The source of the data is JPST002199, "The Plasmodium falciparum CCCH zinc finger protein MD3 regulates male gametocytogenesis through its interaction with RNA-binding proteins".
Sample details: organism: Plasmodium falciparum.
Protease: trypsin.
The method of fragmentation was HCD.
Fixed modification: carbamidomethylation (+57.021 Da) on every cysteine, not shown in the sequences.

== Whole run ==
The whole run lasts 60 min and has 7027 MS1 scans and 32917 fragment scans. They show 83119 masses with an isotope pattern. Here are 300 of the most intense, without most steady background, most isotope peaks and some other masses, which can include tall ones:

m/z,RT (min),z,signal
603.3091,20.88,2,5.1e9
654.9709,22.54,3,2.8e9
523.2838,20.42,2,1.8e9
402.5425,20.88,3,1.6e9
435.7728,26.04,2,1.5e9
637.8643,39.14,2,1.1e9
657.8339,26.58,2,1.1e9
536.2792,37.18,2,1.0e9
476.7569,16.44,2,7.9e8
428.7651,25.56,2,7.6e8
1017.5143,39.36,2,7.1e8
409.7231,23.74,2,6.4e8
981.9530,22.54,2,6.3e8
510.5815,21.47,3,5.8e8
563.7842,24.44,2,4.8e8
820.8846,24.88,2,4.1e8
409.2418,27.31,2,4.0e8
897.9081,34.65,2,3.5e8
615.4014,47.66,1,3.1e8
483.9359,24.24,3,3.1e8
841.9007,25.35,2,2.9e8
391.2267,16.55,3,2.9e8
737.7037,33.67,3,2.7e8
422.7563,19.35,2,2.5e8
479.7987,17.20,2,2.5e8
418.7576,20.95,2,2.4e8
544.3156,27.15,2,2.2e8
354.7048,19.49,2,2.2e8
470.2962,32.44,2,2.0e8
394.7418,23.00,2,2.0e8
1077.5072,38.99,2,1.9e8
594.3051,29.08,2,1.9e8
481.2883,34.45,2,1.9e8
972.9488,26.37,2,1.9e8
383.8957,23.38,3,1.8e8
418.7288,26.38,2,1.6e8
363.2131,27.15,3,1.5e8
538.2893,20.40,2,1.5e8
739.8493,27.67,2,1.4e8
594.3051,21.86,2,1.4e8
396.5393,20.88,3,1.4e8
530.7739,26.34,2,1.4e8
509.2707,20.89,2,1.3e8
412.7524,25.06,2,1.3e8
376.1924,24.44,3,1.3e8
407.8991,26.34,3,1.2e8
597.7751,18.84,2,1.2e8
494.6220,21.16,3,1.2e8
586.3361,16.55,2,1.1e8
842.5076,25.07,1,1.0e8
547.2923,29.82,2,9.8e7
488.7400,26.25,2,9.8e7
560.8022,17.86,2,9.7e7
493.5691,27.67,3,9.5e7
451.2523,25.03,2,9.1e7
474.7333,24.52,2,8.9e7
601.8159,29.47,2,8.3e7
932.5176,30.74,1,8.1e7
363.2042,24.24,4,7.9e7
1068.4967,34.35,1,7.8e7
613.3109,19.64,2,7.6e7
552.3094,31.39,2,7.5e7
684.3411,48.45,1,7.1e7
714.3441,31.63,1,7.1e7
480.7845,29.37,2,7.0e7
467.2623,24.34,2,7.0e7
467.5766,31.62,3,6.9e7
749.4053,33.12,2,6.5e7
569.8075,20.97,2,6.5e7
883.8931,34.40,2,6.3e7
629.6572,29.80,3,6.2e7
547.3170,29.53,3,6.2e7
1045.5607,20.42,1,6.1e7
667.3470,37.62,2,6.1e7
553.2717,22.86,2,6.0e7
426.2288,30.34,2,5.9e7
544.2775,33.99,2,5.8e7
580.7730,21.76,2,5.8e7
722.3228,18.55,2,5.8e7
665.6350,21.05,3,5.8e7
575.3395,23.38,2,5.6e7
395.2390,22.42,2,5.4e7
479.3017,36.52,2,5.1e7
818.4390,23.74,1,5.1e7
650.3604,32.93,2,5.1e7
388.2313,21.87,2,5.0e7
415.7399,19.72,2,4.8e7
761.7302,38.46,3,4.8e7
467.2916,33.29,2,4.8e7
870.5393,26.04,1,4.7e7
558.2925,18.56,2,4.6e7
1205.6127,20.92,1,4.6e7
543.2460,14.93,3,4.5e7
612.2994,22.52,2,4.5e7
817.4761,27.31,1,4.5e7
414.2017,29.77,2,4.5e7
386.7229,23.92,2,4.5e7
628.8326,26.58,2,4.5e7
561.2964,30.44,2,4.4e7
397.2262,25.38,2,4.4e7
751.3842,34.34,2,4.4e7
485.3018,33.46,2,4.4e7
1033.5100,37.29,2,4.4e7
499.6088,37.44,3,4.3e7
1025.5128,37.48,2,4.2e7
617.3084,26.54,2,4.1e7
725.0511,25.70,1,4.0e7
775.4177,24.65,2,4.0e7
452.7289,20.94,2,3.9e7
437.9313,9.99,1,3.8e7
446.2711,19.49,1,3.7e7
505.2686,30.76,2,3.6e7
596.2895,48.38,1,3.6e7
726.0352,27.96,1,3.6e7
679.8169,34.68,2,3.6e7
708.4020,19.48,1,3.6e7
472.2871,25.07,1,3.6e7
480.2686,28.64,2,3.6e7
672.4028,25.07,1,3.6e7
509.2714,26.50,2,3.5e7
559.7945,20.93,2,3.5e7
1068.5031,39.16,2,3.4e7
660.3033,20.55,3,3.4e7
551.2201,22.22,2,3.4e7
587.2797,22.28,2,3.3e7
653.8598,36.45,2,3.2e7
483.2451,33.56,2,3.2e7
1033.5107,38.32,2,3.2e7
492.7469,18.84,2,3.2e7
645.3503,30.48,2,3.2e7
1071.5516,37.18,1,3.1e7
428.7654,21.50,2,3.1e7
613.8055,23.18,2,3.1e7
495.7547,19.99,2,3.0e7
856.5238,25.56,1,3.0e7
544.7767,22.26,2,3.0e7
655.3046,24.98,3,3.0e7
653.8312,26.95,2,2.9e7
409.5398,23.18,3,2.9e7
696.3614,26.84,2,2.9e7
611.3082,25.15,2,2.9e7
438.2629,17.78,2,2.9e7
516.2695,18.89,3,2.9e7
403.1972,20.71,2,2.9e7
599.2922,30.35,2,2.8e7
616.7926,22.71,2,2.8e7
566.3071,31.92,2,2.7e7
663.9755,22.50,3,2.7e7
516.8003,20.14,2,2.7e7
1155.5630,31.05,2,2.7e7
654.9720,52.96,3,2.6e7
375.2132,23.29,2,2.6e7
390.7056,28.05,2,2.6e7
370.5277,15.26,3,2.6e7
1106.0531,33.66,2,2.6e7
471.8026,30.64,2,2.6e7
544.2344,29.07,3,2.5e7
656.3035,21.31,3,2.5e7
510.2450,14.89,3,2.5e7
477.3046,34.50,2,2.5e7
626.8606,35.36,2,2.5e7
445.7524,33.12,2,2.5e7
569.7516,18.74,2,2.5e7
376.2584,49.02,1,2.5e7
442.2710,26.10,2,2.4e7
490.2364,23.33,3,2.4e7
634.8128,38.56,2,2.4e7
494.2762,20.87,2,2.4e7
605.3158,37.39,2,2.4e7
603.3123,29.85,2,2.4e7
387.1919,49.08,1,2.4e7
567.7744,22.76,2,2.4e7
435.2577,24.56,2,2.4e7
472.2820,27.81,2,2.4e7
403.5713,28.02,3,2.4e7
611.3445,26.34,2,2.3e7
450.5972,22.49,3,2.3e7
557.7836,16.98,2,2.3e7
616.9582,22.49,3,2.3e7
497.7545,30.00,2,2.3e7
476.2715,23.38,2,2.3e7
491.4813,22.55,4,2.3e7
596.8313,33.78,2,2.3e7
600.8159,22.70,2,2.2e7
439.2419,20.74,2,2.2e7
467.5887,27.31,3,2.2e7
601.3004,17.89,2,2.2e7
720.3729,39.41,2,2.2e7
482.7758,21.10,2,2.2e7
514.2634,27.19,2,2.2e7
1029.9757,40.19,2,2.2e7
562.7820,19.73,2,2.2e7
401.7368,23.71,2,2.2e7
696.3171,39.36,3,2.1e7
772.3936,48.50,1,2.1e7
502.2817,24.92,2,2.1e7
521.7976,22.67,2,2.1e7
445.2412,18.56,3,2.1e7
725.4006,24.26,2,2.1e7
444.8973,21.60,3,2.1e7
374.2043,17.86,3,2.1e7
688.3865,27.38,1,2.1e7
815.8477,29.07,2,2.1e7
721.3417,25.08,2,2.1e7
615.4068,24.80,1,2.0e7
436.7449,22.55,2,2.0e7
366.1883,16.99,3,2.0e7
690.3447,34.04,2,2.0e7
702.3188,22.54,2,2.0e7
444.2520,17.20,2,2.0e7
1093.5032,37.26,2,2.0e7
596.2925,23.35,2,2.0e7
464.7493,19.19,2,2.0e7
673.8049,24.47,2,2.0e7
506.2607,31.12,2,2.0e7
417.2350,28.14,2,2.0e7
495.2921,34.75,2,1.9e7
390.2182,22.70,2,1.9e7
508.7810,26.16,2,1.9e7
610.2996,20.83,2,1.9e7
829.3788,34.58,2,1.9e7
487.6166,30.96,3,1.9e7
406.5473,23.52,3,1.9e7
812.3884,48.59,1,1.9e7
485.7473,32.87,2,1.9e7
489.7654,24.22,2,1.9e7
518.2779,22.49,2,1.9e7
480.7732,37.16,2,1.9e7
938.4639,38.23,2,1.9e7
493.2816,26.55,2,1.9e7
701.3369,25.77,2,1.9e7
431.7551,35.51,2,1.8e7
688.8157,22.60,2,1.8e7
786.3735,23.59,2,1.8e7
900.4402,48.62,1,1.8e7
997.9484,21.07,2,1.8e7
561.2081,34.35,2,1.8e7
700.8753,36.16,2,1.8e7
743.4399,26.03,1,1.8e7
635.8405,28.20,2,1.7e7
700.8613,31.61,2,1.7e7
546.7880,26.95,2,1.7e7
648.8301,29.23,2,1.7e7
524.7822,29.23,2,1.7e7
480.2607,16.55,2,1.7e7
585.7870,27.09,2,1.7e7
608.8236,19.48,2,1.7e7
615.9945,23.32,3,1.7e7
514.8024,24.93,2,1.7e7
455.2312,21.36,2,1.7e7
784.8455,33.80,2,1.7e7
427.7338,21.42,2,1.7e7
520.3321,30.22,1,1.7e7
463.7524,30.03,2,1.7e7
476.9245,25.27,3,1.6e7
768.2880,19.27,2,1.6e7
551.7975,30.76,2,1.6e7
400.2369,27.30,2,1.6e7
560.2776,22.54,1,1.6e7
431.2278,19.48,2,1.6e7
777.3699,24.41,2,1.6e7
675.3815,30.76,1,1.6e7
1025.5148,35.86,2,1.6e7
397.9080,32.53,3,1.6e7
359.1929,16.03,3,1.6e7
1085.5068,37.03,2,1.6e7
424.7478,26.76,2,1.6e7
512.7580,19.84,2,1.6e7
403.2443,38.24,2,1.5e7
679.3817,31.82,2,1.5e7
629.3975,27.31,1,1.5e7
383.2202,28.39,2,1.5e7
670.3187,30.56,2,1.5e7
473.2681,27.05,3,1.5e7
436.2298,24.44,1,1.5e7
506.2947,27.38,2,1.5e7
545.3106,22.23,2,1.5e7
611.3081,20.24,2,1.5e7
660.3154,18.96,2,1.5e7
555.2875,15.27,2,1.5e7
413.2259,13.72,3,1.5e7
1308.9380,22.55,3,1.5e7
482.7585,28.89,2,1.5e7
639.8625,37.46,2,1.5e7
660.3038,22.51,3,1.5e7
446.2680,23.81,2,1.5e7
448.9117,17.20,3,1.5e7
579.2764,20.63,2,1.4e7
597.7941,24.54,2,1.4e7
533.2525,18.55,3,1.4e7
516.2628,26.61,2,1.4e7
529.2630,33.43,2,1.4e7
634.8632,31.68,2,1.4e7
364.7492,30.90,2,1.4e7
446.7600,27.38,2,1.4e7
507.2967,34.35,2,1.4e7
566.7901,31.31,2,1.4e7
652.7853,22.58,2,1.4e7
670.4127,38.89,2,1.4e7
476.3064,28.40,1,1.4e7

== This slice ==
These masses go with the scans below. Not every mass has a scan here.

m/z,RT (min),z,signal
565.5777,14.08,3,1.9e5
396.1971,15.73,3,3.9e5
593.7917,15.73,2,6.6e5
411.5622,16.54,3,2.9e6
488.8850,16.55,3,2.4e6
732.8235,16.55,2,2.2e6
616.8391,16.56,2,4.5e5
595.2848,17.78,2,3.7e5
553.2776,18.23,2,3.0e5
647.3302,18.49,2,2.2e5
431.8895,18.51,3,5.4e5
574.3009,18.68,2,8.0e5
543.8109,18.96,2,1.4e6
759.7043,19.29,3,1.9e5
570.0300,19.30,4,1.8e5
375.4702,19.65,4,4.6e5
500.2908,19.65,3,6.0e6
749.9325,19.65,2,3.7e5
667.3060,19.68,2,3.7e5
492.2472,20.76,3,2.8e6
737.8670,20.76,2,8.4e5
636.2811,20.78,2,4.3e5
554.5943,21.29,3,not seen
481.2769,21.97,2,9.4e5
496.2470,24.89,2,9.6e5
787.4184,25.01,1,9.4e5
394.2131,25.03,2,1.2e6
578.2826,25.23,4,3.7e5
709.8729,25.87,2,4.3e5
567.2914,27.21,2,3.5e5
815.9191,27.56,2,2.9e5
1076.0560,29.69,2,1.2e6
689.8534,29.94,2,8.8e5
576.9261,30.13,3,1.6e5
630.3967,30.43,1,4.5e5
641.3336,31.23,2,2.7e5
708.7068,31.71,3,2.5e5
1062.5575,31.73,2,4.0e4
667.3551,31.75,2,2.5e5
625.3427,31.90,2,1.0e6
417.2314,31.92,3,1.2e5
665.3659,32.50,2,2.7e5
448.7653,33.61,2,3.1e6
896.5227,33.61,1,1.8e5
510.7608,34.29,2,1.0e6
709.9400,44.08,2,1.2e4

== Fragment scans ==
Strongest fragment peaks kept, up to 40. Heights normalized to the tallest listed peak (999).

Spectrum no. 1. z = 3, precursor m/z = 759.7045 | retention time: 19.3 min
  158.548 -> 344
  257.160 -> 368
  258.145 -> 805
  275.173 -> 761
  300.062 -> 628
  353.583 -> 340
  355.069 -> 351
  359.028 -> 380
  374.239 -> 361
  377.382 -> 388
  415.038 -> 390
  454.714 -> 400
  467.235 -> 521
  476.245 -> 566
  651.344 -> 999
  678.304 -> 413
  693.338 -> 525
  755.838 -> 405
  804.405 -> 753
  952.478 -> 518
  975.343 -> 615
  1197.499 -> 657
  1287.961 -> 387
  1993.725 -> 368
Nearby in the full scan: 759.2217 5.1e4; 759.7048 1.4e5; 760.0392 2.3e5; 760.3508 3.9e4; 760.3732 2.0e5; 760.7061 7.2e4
Ions assigned:
ion	m/z
y2-H2O	257.16
y2-NH3	258.15
y2	275.17
y3	374.24
b7-H2O^2	467.24
b7^2	476.25
y5	651.34
b13-NH3^2	755.84
b6	804.41
Possible sequences:
1. QRYNNKFSSSNNSVYNVQK [90%]

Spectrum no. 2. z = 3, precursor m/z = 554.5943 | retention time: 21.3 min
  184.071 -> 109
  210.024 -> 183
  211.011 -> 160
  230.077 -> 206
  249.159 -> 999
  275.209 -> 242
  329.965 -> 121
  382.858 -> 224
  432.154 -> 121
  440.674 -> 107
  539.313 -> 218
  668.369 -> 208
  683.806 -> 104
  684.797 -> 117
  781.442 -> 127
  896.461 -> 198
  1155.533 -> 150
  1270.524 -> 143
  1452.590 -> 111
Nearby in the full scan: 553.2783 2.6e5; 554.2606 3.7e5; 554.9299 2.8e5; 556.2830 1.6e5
Ions assigned:
ion	m/z
internal-ND	230.08
a2	249.16
y2	275.21
y4	539.31
y5	668.37
y12-H2O^2	683.81
y6	781.44
y7	896.46
y10	1155.53
Possible sequences:
1. YINDGSDDLETYKK via the M+1 peak [90%]

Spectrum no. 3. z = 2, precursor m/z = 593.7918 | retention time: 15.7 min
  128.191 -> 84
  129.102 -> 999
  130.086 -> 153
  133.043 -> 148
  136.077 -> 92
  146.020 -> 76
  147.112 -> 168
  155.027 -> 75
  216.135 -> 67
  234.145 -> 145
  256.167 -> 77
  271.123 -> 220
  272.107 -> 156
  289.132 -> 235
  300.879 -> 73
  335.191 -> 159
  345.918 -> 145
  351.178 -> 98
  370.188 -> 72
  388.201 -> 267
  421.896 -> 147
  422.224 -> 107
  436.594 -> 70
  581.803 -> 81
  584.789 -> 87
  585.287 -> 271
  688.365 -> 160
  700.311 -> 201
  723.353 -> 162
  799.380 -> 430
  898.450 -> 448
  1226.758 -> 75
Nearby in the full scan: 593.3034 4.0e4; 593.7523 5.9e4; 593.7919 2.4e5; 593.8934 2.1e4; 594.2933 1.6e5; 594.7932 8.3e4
Ions assigned:
ion	m/z
y1-H2O	129.10
y1-NH3	130.09
a1	133.04
immonium Y	136.08
y1	147.11
y2-H2O	216.14
y2	234.15
b2-H2O	271.12
b2-NH3	272.11
b2	289.13
y3	335.19
b3-H2O	370.19
b3	388.20
y4	422.22
precursor-H2O^2	584.79
y5	585.29
y6	700.31
y7	799.38
y8	898.45
Possible sequences:
1. CKVVDYSTSK [99%]

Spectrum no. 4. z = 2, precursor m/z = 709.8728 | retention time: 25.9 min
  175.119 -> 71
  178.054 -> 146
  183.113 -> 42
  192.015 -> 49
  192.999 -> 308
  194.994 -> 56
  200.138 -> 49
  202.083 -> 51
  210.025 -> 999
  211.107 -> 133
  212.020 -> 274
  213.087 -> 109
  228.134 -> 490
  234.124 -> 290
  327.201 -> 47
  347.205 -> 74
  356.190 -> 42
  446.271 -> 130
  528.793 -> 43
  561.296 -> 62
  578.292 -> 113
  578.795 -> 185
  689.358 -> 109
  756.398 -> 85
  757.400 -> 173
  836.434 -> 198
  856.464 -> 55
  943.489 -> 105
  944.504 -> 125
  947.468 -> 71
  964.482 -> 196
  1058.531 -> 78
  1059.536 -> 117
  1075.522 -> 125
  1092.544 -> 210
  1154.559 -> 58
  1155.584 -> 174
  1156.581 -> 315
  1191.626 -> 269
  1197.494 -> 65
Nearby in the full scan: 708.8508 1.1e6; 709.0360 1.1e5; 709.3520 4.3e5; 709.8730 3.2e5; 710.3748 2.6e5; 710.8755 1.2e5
Ions assigned:
ion	m/z
y1	175.12
a2	200.14
b2-NH3	211.11
b2	228.13
b3	327.20
y3	347.21
internal-QVQ	356.19
y4	446.27
y5	561.30
y6	689.36
y7	836.43
y8-NH3	947.47
y8	964.48
y9-NH3	1075.52
y9	1092.54
y10	1191.63
Possible sequences:
1. VQVQQFQDVATR [99%]

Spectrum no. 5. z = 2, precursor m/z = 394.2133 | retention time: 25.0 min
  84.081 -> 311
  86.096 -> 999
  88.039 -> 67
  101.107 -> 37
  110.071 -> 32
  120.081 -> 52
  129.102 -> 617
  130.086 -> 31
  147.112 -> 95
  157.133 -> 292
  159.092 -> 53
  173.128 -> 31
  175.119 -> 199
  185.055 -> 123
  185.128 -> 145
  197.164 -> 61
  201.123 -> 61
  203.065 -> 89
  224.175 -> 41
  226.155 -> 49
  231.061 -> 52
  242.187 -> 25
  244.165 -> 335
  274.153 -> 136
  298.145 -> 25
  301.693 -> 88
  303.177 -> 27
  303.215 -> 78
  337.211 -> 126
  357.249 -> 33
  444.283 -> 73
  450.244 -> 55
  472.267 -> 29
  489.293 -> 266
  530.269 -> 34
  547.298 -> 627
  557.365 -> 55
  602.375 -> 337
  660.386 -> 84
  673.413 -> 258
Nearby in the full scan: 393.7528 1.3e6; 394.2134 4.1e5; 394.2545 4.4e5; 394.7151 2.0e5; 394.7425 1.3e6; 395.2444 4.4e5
Ions assigned:
ion	m/z
immonium K-NH3	84.08
immonium L/I	86.10
a1	88.04
immonium K	101.11
y1-H2O	129.10
y1-NH3	130.09
y1	147.11
a2	203.07
y2-H2O	226.16
b2	231.06
y2	244.17
y3	357.25
y4	444.28
y5	557.37
Possible sequences:
1. DDLSLPK [98%]

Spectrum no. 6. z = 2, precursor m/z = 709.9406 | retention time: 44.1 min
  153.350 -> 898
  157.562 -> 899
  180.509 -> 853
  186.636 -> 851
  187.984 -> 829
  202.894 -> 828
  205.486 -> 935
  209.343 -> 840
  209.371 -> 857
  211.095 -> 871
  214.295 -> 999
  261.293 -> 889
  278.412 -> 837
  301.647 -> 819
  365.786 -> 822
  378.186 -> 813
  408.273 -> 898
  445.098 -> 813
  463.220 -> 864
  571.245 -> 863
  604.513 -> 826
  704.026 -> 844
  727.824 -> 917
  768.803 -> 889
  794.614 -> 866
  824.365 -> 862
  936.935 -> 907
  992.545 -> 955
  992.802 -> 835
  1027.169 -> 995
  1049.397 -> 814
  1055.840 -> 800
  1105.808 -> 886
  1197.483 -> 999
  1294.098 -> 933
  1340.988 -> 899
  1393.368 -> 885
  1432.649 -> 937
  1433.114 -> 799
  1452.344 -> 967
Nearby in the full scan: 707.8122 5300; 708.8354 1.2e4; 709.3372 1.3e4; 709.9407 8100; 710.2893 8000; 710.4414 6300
Ions assigned: -
Possible sequences: unidentified

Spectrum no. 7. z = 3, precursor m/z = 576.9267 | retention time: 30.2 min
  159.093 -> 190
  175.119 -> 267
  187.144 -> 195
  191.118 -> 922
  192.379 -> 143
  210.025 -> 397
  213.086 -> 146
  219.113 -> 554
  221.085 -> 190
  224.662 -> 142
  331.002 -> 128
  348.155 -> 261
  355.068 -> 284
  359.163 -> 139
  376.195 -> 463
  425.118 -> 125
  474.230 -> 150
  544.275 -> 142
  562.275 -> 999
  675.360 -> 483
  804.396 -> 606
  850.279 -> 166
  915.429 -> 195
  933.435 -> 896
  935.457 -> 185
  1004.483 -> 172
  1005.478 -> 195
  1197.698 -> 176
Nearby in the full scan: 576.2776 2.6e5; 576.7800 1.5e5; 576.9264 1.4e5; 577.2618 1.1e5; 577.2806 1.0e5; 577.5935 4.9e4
Ions assigned: -
Possible sequences: no confident match

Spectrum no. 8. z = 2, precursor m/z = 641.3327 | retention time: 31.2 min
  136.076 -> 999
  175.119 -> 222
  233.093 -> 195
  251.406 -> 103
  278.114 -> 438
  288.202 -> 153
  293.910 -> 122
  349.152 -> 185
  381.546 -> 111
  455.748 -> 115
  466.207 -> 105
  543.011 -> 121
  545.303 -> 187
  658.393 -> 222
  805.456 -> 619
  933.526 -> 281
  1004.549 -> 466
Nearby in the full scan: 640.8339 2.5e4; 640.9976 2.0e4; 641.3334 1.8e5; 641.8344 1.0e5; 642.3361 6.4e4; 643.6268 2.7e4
Ions assigned:
ion	m/z
immonium Y	136.08
y1	175.12
b2	278.11
y2	288.20
b3	349.15
y4	545.30
y5	658.39
y6	805.46
y8	1004.55
Possible sequences:
1. YNAQFIQEIR [99%]

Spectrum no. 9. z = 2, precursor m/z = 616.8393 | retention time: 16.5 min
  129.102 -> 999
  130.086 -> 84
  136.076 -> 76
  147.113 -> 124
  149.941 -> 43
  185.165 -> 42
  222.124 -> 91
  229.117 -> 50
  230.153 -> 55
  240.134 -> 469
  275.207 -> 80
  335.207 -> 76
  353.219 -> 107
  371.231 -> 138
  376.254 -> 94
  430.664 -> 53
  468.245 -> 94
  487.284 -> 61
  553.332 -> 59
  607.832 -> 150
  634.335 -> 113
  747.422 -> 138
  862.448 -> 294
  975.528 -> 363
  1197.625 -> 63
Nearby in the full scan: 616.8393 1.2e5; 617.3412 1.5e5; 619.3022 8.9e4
Ions assigned:
ion	m/z
y1-H2O	129.10
y1-NH3	130.09
y1	147.11
internal-LD	229.12
a2	230.15
b2-H2O	240.13
y2	275.21
b3-H2O	353.22
b3	371.23
y3	376.25
b4-H2O	468.25
y4-H2O	487.28
precursor-H2O^2	607.83
y5	634.34
y6	747.42
y7	862.45
y8	975.53
Possible sequences:
1. EKLDIEETKK [99%]

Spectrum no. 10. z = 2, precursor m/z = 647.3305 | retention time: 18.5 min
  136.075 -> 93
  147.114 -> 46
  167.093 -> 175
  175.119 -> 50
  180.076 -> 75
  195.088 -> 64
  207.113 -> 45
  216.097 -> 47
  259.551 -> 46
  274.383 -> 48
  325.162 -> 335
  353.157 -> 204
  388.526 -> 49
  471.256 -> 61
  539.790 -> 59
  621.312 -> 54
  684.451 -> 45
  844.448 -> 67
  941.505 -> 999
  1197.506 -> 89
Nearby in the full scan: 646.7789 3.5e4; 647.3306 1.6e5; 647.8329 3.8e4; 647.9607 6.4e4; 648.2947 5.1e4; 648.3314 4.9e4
Ions assigned:
ion	m/z
internal-GH-CO	167.09
y1	175.12
internal-GH	195.09
b3	216.10
a4	325.16
b4	353.16
y8^2	471.26
y9^2	539.79
y7	844.45
y8	941.51
Possible sequences:
1. SAGHPEGEQIIR [90%]

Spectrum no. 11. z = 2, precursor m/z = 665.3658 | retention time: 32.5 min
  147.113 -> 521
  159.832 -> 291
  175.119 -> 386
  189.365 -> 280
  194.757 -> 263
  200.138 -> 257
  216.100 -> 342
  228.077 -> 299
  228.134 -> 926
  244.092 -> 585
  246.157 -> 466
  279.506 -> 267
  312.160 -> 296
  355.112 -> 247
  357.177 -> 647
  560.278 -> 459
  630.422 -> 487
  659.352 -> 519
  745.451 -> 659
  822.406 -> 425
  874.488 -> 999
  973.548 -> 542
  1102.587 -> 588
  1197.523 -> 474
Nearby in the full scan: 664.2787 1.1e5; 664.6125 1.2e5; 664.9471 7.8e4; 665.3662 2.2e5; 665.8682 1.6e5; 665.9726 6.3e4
Ions assigned:
ion	m/z
y1	147.11
a2	200.14
internal-NE-CO	216.10
b2	228.13
internal-NE	244.09
b3	357.18
y6	630.42
y7	745.45
y8	874.49
y9	973.55
y10	1102.59
Possible sequences:
1. INEVEDGSLLLK [99%]

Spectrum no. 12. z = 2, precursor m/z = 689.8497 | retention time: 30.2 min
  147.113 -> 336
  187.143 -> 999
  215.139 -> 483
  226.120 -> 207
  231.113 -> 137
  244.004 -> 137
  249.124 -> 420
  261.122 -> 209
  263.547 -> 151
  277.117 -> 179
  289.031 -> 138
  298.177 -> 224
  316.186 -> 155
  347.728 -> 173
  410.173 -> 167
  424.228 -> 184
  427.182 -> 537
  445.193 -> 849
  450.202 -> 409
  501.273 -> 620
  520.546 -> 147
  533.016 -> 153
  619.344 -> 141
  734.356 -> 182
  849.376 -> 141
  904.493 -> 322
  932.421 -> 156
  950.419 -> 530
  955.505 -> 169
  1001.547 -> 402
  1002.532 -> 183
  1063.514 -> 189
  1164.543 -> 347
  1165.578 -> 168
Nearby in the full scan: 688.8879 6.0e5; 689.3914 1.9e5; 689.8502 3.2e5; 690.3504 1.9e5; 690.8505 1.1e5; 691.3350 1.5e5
Ions assigned:
ion	m/z
y1	147.11
a2	187.14
b2	215.14
b3-H2O	298.18
b3	316.19
y4	450.20
y7	734.36
y8	849.38
y9-H2O	932.42
y9	950.42
y10	1063.51
y11	1164.54
Possible sequences:
1. TLTITDNGIGMDK [99%]

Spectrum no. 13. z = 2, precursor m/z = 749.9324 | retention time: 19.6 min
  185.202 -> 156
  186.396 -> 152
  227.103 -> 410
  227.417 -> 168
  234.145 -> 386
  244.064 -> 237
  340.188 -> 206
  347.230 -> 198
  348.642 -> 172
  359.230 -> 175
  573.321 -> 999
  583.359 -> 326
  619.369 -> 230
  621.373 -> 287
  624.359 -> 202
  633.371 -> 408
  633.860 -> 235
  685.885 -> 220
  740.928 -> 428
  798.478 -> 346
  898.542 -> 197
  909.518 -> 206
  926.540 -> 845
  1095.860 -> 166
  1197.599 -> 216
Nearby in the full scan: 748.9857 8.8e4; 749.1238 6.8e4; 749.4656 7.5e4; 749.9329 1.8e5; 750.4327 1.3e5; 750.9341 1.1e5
Ions assigned:
ion	m/z
internal-PE	227.10
y2	234.15
internal-PEL	340.19
y3	347.23
y5	573.32
b5	583.36
b11-H2O^2	624.36
b11^2	633.37
precursor-H2O^2	740.93
b7	798.48
a8	898.54
b8-NH3	909.52
b8	926.54
Possible sequences:
1. RAEIISKQPELSK [90%]

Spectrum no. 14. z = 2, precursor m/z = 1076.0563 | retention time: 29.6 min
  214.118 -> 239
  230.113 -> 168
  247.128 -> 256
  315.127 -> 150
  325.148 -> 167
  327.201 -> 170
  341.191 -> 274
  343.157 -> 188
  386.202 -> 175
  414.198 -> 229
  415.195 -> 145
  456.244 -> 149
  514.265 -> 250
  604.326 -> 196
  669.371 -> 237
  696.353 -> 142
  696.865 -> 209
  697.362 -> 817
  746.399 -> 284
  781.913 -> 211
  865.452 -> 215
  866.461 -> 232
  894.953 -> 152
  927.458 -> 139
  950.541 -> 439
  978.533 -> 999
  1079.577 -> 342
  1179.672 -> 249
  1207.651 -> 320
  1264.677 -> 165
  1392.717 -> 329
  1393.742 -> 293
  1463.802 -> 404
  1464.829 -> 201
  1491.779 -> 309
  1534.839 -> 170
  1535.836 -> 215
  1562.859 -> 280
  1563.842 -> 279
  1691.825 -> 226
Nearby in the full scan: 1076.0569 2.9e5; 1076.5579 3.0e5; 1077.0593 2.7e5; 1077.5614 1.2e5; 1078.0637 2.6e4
Ions assigned:
ion	m/z
internal-GGV	214.12
internal-TQ	230.11
y2	247.13
internal-AEGG	315.13
internal-GGVL	327.20
b3	341.19
internal-TQGQ	415.20
b12^2	604.33
a7	669.37
b14^2	696.87
b7	697.36
b15^2	746.40
b16^2	781.91
b9	865.45
b9 13C	866.46
b19-NH3^2	894.95
y10-NH3	927.46
a10	950.54
b10	978.53
b11	1079.58
b12	1207.65
b13	1264.68
b14	1392.72
a15	1463.80
b15	1491.78
a16	1534.84
a16 13C	1535.84
b16	1562.86
Possible sequences:
1. SPRPTSAPAITQGQVAEGGVLD [99%]

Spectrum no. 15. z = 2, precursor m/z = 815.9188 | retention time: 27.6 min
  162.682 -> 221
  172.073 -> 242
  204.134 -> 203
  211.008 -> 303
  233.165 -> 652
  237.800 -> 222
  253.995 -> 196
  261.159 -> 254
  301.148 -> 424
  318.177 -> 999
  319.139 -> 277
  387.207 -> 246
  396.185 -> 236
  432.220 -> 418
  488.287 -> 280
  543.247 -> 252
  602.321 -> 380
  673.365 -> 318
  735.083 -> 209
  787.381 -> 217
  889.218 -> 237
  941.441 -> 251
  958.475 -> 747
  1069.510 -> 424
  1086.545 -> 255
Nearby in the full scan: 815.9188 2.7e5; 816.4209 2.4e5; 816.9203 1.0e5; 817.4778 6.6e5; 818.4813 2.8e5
Ions assigned:
ion	m/z
internal-GN	172.07
y2	204.13
a2	233.17
b2	261.16
y3-NH3	301.15
b3	318.18
internal-FGN	319.14
b4	432.22
y5	488.29
y6	602.32
b6	673.37
b9-NH3	941.44
b9	958.48
y11-NH3	1069.51
y11	1086.55
Possible sequences:
1. LFGNLQGNNANGINGK [99%]

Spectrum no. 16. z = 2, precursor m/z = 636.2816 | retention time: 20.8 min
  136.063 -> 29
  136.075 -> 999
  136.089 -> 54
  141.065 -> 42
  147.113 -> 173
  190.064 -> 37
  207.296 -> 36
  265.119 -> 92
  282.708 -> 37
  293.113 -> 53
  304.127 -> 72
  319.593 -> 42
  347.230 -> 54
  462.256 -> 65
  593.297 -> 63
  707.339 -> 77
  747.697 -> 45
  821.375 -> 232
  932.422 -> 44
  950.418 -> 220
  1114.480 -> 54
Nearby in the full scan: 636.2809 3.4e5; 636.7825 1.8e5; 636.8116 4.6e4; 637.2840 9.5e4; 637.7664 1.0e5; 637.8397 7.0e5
Ions assigned:
ion	m/z
immonium Y	136.08
b2-H2O	141.07
y1	147.11
internal-TY	265.12
internal-YE	293.11
b3-H2O	304.13
y3	347.23
y4	462.26
y5	593.30
y6	707.34
y7	821.38
y8-H2O	932.42
y8	950.42
Possible sequences:
1. GTYENNMDSIK [99%]

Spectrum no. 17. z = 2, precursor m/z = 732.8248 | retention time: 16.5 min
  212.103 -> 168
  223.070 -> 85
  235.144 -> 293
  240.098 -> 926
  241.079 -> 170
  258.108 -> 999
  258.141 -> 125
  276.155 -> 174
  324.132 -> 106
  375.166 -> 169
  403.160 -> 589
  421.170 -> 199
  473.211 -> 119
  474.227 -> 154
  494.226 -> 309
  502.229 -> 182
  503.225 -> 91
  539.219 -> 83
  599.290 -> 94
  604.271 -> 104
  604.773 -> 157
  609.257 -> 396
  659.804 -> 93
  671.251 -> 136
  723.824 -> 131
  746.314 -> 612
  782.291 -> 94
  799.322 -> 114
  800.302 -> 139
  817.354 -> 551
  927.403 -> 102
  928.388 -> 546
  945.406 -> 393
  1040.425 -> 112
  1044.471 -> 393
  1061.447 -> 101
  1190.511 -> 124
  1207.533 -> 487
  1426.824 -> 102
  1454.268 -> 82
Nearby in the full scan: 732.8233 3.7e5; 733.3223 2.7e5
Ions assigned:
ion	m/z
b2-H2O	240.10
b2-NH3	241.08
b2	258.11
y2-H2O	258.14
y2	276.16
internal-AHD	324.13
b3-H2O	403.16
b3	421.17
y8^2	473.21
y4	494.23
b4-H2O	502.23
y10^2	604.27
y5	609.26
precursor-H2O^2	723.82
y6	746.31
y7	817.35
y8-H2O	927.40
y8-NH3	928.39
y8	945.41
b9-H2O	1040.43
y9	1044.47
y10-NH3	1190.51
y10	1207.53
Possible sequences:
1. EQYVQAHDSMEK [99%]

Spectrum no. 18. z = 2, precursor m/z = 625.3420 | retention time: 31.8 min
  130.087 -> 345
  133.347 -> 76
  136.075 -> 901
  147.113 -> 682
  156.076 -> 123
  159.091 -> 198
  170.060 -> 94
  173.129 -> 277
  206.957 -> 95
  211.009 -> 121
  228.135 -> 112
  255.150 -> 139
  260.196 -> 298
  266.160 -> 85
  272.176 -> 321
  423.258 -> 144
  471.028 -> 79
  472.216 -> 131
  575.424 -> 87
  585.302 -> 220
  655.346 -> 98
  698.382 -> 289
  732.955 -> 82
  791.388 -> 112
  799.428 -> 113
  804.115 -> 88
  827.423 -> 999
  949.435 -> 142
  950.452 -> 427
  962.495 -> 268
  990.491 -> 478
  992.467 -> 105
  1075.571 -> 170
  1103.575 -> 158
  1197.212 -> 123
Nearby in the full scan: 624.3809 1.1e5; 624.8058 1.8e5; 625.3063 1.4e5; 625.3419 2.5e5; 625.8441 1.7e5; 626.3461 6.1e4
Ions assigned:
ion	m/z
y1-NH3	130.09
immonium Y	136.08
y1	147.11
y2	260.20
y3	423.26
b4	472.22
b5	585.30
b6	698.38
a7	799.43
b7	827.42
a8	962.50
b8	990.49
a9	1075.57
b9	1103.58
Possible sequences:
1. ERADLIEYLK [98%]

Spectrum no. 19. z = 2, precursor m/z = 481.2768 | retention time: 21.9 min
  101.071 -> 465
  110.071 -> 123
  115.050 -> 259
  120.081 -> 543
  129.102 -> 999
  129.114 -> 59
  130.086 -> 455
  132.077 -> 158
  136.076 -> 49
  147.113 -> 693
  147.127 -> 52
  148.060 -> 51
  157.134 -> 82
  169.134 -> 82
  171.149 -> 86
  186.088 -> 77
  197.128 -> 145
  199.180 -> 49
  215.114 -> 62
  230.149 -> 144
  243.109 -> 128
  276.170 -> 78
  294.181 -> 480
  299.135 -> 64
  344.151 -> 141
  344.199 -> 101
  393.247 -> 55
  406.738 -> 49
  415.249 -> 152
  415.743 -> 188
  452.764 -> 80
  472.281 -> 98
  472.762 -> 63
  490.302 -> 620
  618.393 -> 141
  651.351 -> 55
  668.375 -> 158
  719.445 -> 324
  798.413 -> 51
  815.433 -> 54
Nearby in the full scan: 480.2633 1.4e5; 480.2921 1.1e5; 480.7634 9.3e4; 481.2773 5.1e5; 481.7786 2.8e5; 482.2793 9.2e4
Ions assigned:
ion	m/z
immonium Q	101.07
b2	115.05
immonium F	120.08
y1-H2O	129.10
y1-NH3	130.09
y1	147.11
internal-PV-CO	169.13
internal-GQ	186.09
internal-PV	197.13
a3	215.11
internal-TK	230.15
b3	243.11
y2-H2O	276.17
y2	294.18
b4	344.15
internal-PVF	344.20
y3	393.25
y7-H2O^2	415.25
y7-NH3^2	415.74
y8^2	452.76
precursor-NH3^2	472.76
y4	490.30
y5	618.39
b7-NH3	651.35
b7	668.38
y6	719.45
b8-NH3	798.41
b8	815.43
Possible sequences:
1. GGQTKPVFK [99%]

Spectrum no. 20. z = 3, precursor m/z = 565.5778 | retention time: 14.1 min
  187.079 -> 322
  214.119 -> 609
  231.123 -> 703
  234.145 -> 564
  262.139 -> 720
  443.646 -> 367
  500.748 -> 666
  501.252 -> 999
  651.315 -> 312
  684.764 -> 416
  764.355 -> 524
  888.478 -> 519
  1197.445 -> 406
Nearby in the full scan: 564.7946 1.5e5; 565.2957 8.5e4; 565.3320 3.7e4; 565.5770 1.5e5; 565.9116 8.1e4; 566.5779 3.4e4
Ions assigned:
ion	m/z
b2	214.12
y2	262.14
y11^2	684.76
Possible sequences:
1. VNIHEDHNNNMDDK [60%]

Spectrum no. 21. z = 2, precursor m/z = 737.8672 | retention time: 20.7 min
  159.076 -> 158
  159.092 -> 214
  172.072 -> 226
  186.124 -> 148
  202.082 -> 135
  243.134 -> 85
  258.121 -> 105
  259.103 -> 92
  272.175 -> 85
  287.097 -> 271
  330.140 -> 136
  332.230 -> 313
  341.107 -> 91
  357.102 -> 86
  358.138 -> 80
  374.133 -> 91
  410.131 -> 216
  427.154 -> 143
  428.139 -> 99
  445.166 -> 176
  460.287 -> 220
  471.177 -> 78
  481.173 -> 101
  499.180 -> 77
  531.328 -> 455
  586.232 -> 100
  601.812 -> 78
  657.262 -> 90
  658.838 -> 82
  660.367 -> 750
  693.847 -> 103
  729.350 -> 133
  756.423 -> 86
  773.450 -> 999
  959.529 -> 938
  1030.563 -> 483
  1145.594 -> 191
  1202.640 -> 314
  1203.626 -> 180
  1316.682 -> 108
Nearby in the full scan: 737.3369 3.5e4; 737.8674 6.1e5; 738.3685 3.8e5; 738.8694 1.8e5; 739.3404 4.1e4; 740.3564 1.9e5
Ions assigned:
ion	m/z
b2	159.08
immonium W	159.09
internal-NG	172.07
internal-GK	186.12
internal-SN	202.08
internal-IE	243.13
internal-AW	258.12
internal-SNG	259.10
internal-NGD	287.10
b4	330.14
y3	332.23
internal-NGDA	358.14
internal-SNGD	374.13
b5-H2O	427.15
b5-NH3	428.14
b5	445.17
y4	460.29
b6-NH3	499.18
y5	531.33
y11^2	601.81
y12^2	658.84
y6	660.37
precursor-NH3^2	729.35
y7-NH3	756.42
y7	773.45
y8	959.53
y9	1030.56
y10	1145.59
Possible sequences:
1. ASNGDAWIEAQGKK [99%]

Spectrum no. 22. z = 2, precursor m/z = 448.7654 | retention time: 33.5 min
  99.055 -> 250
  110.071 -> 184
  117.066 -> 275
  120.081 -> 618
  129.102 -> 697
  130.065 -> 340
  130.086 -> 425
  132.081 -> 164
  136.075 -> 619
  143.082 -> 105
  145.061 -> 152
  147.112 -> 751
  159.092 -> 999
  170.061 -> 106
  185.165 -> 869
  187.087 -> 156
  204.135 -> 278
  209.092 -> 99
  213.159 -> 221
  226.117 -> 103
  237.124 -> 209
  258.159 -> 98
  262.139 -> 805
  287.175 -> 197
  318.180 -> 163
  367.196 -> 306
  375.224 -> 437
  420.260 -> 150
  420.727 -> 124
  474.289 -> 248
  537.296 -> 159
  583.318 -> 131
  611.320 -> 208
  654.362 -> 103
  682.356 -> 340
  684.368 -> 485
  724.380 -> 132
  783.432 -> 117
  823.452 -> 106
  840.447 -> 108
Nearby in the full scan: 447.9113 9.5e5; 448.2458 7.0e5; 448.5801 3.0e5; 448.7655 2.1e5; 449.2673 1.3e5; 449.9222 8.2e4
Ions assigned:
ion	m/z
immonium F	120.08
y1-H2O	129.10
y1-NH3	130.09
immonium Y	136.08
y1	147.11
a2	185.17
y2	204.14
b2	213.16
internal-FGL	318.18
y3	367.20
y5	537.30
y6	684.37
y7	783.43
Possible sequences:
1. IVFGLYGK [99%]

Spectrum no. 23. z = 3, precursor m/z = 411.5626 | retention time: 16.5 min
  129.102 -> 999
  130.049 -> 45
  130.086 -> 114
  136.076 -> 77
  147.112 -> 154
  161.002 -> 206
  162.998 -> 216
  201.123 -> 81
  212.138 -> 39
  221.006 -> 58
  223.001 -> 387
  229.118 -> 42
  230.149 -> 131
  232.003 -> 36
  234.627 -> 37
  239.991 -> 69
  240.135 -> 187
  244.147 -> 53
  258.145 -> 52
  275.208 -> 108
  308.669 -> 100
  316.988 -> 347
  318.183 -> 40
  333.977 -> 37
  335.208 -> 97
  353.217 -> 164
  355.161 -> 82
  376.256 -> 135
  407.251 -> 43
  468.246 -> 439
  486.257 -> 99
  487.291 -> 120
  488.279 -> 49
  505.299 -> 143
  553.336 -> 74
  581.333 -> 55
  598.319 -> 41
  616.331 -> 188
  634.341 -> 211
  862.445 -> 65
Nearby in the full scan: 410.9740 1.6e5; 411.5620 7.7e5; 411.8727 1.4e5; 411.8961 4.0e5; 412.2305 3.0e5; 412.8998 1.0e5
The same neutral mass as scan 9, at another charge and at about the same time. Recurring here: that scan's y1, y2, y3, y5 and y7.
Ions assigned:
ion	m/z
y1-H2O	129.10
y1-NH3	130.09
y1	147.11
internal-LD-CO	201.12
internal-LD	229.12
a2	230.15
b4-H2O^2	234.63
b2-H2O	240.14
y4-H2O^2	244.15
b2	258.15
y2	275.21
y5-H2O^2	308.67
b3-H2O	353.22
y3	376.26
b4-H2O	468.25
b4	486.26
y4-H2O	487.29
y4	505.30
b5-H2O	581.33
y5-H2O	616.33
y5	634.34
y7	862.45
Possible sequences:
1. EKLDIEETKK [99%]

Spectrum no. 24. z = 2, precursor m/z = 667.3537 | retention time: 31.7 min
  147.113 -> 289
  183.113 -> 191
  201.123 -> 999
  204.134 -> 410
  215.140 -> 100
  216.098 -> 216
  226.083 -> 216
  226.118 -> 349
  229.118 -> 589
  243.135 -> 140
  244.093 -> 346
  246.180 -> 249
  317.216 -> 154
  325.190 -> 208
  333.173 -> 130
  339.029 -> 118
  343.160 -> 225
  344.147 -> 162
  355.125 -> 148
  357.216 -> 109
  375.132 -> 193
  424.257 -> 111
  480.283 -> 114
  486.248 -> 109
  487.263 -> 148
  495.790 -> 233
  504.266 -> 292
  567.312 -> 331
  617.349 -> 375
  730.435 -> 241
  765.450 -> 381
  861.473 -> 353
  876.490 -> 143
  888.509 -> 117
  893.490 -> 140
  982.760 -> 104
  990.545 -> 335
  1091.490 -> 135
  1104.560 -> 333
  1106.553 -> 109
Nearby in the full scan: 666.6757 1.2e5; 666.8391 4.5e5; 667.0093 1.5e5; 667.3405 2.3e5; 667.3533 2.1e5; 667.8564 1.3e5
Ions assigned:
ion	m/z
y1	147.11
a2	201.12
y2	204.13
internal-PQ	226.12
b2	229.12
y3	317.22
internal-PQV	325.19
b3	344.15
internal-PQVV	424.26
y4	480.28
y9-NH3^2	487.26
y9^2	495.79
y5	567.31
y7	765.45
y8-NH3	876.49
y9	990.55
Possible sequences:
1. LDDPQVVSYLGK [99%]
Apparently also in the isolation window: VENEMLLEEVK [z=2] - y2 246.18, b3 343.16, y4 504.27, y5 617.35, y6 730.44, y7 861.47, y9 1104.56

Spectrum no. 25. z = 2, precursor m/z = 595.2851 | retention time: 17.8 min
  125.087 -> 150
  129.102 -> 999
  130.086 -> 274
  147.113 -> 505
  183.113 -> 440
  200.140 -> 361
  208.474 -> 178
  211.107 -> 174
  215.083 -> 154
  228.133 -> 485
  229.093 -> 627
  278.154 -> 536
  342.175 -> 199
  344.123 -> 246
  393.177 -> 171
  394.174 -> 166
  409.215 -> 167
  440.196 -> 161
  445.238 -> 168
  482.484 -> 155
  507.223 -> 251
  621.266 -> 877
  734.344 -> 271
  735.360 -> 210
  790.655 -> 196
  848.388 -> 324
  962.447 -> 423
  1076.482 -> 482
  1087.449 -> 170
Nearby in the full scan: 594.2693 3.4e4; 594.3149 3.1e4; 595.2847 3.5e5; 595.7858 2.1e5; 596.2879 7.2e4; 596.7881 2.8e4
Ions assigned:
ion	m/z
y1-H2O	129.10
y1-NH3	130.09
y1	147.11
a2	200.14
b2-NH3	211.11
b2	228.13
internal-NN	229.09
y2	278.15
b3	342.18
y3	393.18
y4	507.22
y5	621.27
y6	734.34
y7	848.39
y8	962.45
y9	1076.48
Possible sequences:
1. INNNINNDMK [99%]

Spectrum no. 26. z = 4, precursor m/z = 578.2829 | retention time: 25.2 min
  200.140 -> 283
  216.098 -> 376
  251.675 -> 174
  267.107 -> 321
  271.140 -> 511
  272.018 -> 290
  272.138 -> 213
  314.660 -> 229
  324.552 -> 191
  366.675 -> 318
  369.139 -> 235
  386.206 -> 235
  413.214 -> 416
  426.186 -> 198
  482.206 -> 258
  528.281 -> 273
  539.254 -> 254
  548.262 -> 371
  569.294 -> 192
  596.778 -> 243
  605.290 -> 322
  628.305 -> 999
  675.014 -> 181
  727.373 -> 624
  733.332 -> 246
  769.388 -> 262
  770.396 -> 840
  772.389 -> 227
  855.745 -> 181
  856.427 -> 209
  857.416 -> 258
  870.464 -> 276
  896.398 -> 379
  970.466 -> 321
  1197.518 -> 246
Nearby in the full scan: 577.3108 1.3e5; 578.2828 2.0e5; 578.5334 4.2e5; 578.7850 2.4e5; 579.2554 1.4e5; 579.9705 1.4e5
Ions assigned:
ion	m/z
internal-TN	216.10
internal-HE	267.11
y4^2	271.14
y5^2	314.66
b6-H2O^2	366.68
b3-NH3	369.14
y3	413.21
b9-H2O^2	548.26
b10-H2O^2	605.29
y5	628.31
y6	727.37
b6-NH3	733.33
y7	856.43
b7-NH3	896.40
y8	970.47
Possible sequences:
1. QEQIHNYVTNLNEVSQHEK [90%]

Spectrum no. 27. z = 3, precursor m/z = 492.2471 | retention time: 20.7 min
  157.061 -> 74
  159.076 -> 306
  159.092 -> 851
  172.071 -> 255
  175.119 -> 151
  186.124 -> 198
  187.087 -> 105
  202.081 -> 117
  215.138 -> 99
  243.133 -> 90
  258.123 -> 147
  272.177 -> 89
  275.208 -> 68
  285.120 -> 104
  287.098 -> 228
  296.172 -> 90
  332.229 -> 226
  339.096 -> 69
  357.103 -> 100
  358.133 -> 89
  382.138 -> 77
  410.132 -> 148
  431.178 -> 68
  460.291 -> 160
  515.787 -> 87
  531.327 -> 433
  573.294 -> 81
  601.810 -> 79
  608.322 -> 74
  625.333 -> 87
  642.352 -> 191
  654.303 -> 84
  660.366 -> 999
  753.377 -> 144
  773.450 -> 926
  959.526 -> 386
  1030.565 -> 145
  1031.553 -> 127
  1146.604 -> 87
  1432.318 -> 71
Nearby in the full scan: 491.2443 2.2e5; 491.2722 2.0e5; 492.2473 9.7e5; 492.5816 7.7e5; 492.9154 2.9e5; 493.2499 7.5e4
Same neutral mass as scan 21, at another charge and at about the same time. Shared peaks include that scan's y3, y4, y5, y6, y7, y8, y9 and y11^2.
Ions assigned:
ion	m/z
b2	159.08
immonium W	159.09
internal-NG	172.07
internal-GK	186.12
internal-SN	202.08
internal-IE-CO	215.14
internal-IE	243.13
internal-AW	258.12
y2	275.21
internal-NGD	287.10
y3	332.23
internal-NGDA	358.13
y4	460.29
y9^2	515.79
y5	531.33
y11^2	601.81
y6-H2O	642.35
y6	660.37
y7	773.45
y8	959.53
y9	1030.57
Possible sequences:
1. ASNGDAWIEAQGKK [99%]

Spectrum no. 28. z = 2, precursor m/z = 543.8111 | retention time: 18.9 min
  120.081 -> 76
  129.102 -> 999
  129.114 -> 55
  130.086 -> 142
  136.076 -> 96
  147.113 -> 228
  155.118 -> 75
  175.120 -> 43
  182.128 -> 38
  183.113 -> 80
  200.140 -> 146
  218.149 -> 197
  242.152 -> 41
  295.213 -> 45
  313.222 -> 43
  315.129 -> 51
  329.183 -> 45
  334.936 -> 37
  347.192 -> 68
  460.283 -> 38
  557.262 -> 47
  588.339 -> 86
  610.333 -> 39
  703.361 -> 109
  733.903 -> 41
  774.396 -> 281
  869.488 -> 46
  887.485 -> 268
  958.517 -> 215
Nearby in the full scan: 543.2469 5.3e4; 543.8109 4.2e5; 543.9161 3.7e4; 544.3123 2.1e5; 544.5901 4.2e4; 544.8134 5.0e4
Ions assigned:
ion	m/z
y1-H2O	129.10
y1-NH3	130.09
y1	147.11
b2-H2O	182.13
b2-NH3	183.11
b2	200.14
y2	218.15
b3-H2O	295.21
b3	313.22
internal-ADQ	315.13
y3-H2O	329.18
y3	347.19
y4	460.28
y5	588.34
y6	703.36
y7	774.40
b8	869.49
y8	887.49
y9	958.52
Possible sequences:
1. KAIADQLEAK [99%]

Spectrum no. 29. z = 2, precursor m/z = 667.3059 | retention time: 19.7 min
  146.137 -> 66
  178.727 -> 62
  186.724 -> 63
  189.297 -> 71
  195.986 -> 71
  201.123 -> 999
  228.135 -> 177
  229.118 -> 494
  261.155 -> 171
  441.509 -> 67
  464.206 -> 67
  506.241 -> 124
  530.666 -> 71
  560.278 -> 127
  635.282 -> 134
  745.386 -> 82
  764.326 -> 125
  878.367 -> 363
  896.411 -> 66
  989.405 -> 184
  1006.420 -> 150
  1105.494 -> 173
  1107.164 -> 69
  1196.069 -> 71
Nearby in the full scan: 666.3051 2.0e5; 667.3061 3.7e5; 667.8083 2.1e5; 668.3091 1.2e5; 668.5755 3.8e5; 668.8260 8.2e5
Ions assigned:
ion	m/z
a2	201.12
internal-VQ	228.14
b2	229.12
y2	261.16
y4	506.24
y5	635.28
y6	764.33
y7	878.37
y8-NH3	989.41
y8	1006.42
y9	1105.49
Possible sequences:
1. DIVQNEENMNK [99%]

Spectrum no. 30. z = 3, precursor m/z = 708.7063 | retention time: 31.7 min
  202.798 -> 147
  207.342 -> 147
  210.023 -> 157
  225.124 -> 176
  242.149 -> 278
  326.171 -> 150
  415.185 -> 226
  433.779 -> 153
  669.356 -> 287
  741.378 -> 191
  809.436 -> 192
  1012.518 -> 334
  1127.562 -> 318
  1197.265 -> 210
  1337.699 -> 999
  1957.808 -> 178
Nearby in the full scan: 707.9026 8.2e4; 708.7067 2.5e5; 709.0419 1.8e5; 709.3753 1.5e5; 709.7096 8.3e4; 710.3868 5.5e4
Ions assigned:
ion	m/z
b2-NH3	225.12
b2	242.15
b3-NH3	326.17
y12^2	669.36
y6	741.38
y9	1012.52
y10	1127.56
y12	1337.70
Possible sequences:
1. LQTTTEIPIDGTIYDTSKK [90%]

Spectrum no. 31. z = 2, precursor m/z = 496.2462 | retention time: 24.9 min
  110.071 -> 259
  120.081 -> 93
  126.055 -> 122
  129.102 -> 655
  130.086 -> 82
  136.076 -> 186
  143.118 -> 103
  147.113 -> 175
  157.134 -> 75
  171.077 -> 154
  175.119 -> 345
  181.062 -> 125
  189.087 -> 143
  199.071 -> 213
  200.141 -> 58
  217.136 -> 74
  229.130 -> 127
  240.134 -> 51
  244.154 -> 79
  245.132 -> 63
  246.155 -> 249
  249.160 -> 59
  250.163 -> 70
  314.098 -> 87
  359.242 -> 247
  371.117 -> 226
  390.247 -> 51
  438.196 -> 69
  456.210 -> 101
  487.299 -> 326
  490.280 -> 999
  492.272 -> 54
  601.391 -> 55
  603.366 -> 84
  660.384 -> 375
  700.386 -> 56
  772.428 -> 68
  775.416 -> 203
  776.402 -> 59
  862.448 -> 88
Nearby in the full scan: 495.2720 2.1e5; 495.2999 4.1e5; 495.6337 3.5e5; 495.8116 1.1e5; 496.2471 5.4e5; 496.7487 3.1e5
Ions assigned:
ion	m/z
y1	175.12
a2	189.09
b2-H2O	199.07
internal-IM-CO	217.14
y2-NH3	229.13
internal-IM	245.13
y2	246.16
b3-H2O	314.10
y3	359.24
b4-H2O	371.12
y4	490.28
y5	603.37
y6	660.38
y7	775.42
y8	862.45
Possible sequences:
1. ESDGIMIAR [99%]

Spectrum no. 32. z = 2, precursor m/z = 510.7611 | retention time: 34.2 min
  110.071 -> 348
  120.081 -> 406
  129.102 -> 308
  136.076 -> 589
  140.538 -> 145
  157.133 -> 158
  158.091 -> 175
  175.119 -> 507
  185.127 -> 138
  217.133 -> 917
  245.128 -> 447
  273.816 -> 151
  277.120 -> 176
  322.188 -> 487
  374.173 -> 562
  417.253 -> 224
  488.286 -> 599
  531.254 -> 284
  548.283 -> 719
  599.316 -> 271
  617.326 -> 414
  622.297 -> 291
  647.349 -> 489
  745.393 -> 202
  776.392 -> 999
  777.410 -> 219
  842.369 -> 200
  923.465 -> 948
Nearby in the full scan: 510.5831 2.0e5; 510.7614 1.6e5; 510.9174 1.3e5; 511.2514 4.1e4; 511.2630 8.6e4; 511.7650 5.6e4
Ions assigned:
ion	m/z
immonium F	120.08
y1-NH3	158.09
y1	175.12
a2	217.13
b2	245.13
internal-FE	277.12
y2	322.19
b3	374.17
y4-NH3	531.25
y4	548.28
y5	647.35
y6	776.39
y7	923.47
Possible sequences:
1. PFEVPEFR [99%]

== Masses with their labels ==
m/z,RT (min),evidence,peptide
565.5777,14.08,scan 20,VNIHEDHNNNMDDK (uncertain)
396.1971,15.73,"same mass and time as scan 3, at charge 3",CKVVDYSTSK
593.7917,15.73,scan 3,CKVVDYSTSK
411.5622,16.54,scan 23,EKLDIEETKK
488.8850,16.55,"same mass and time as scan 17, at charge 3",EQYVQAHDSMEK
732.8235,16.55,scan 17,EQYVQAHDSMEK
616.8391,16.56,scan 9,EKLDIEETKK
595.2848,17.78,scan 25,INNNINNDMK
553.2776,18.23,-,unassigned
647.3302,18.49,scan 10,SAGHPEGEQIIR
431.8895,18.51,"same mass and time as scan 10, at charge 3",SAGHPEGEQIIR
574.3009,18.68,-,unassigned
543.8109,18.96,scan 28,KAIADQLEAK
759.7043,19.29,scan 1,QRYNNKFSSSNNSVYNVQK
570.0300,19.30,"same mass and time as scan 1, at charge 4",QRYNNKFSSSNNSVYNVQK
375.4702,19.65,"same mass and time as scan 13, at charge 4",RAEIISKQPELSK
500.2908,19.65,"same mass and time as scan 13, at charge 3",RAEIISKQPELSK
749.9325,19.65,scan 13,RAEIISKQPELSK
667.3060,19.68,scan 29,DIVQNEENMNK
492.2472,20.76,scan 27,ASNGDAWIEAQGKK
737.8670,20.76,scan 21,ASNGDAWIEAQGKK
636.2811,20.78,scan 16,GTYENNMDSIK
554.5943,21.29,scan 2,YINDGSDDLETYKK via the M+1 peak
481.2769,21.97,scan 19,GGQTKPVFK
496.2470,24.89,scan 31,ESDGIMIAR
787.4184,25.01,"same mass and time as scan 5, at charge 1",DDLSLPK
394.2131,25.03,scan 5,DDLSLPK
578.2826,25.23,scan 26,QEQIHNYVTNLNEVSQHEK
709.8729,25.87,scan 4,VQVQQFQDVATR
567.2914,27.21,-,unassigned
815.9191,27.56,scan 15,LFGNLQGNNANGINGK
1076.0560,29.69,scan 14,SPRPTSAPAITQGQVAEGGVLD
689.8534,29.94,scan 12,TLTITDNGIGMDK
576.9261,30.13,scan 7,unassigned
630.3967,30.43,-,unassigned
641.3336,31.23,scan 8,YNAQFIQEIR
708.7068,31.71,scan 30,LQTTTEIPIDGTIYDTSKK
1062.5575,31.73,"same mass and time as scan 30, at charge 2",LQTTTEIPIDGTIYDTSKK
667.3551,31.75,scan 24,LDDPQVVSYLGK
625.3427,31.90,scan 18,ERADLIEYLK
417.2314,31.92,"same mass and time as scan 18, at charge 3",ERADLIEYLK
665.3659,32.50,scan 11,INEVEDGSLLLK
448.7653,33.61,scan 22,IVFGLYGK
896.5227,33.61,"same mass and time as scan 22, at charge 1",IVFGLYGK
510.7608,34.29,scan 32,PFEVPEFR
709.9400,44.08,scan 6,unassigned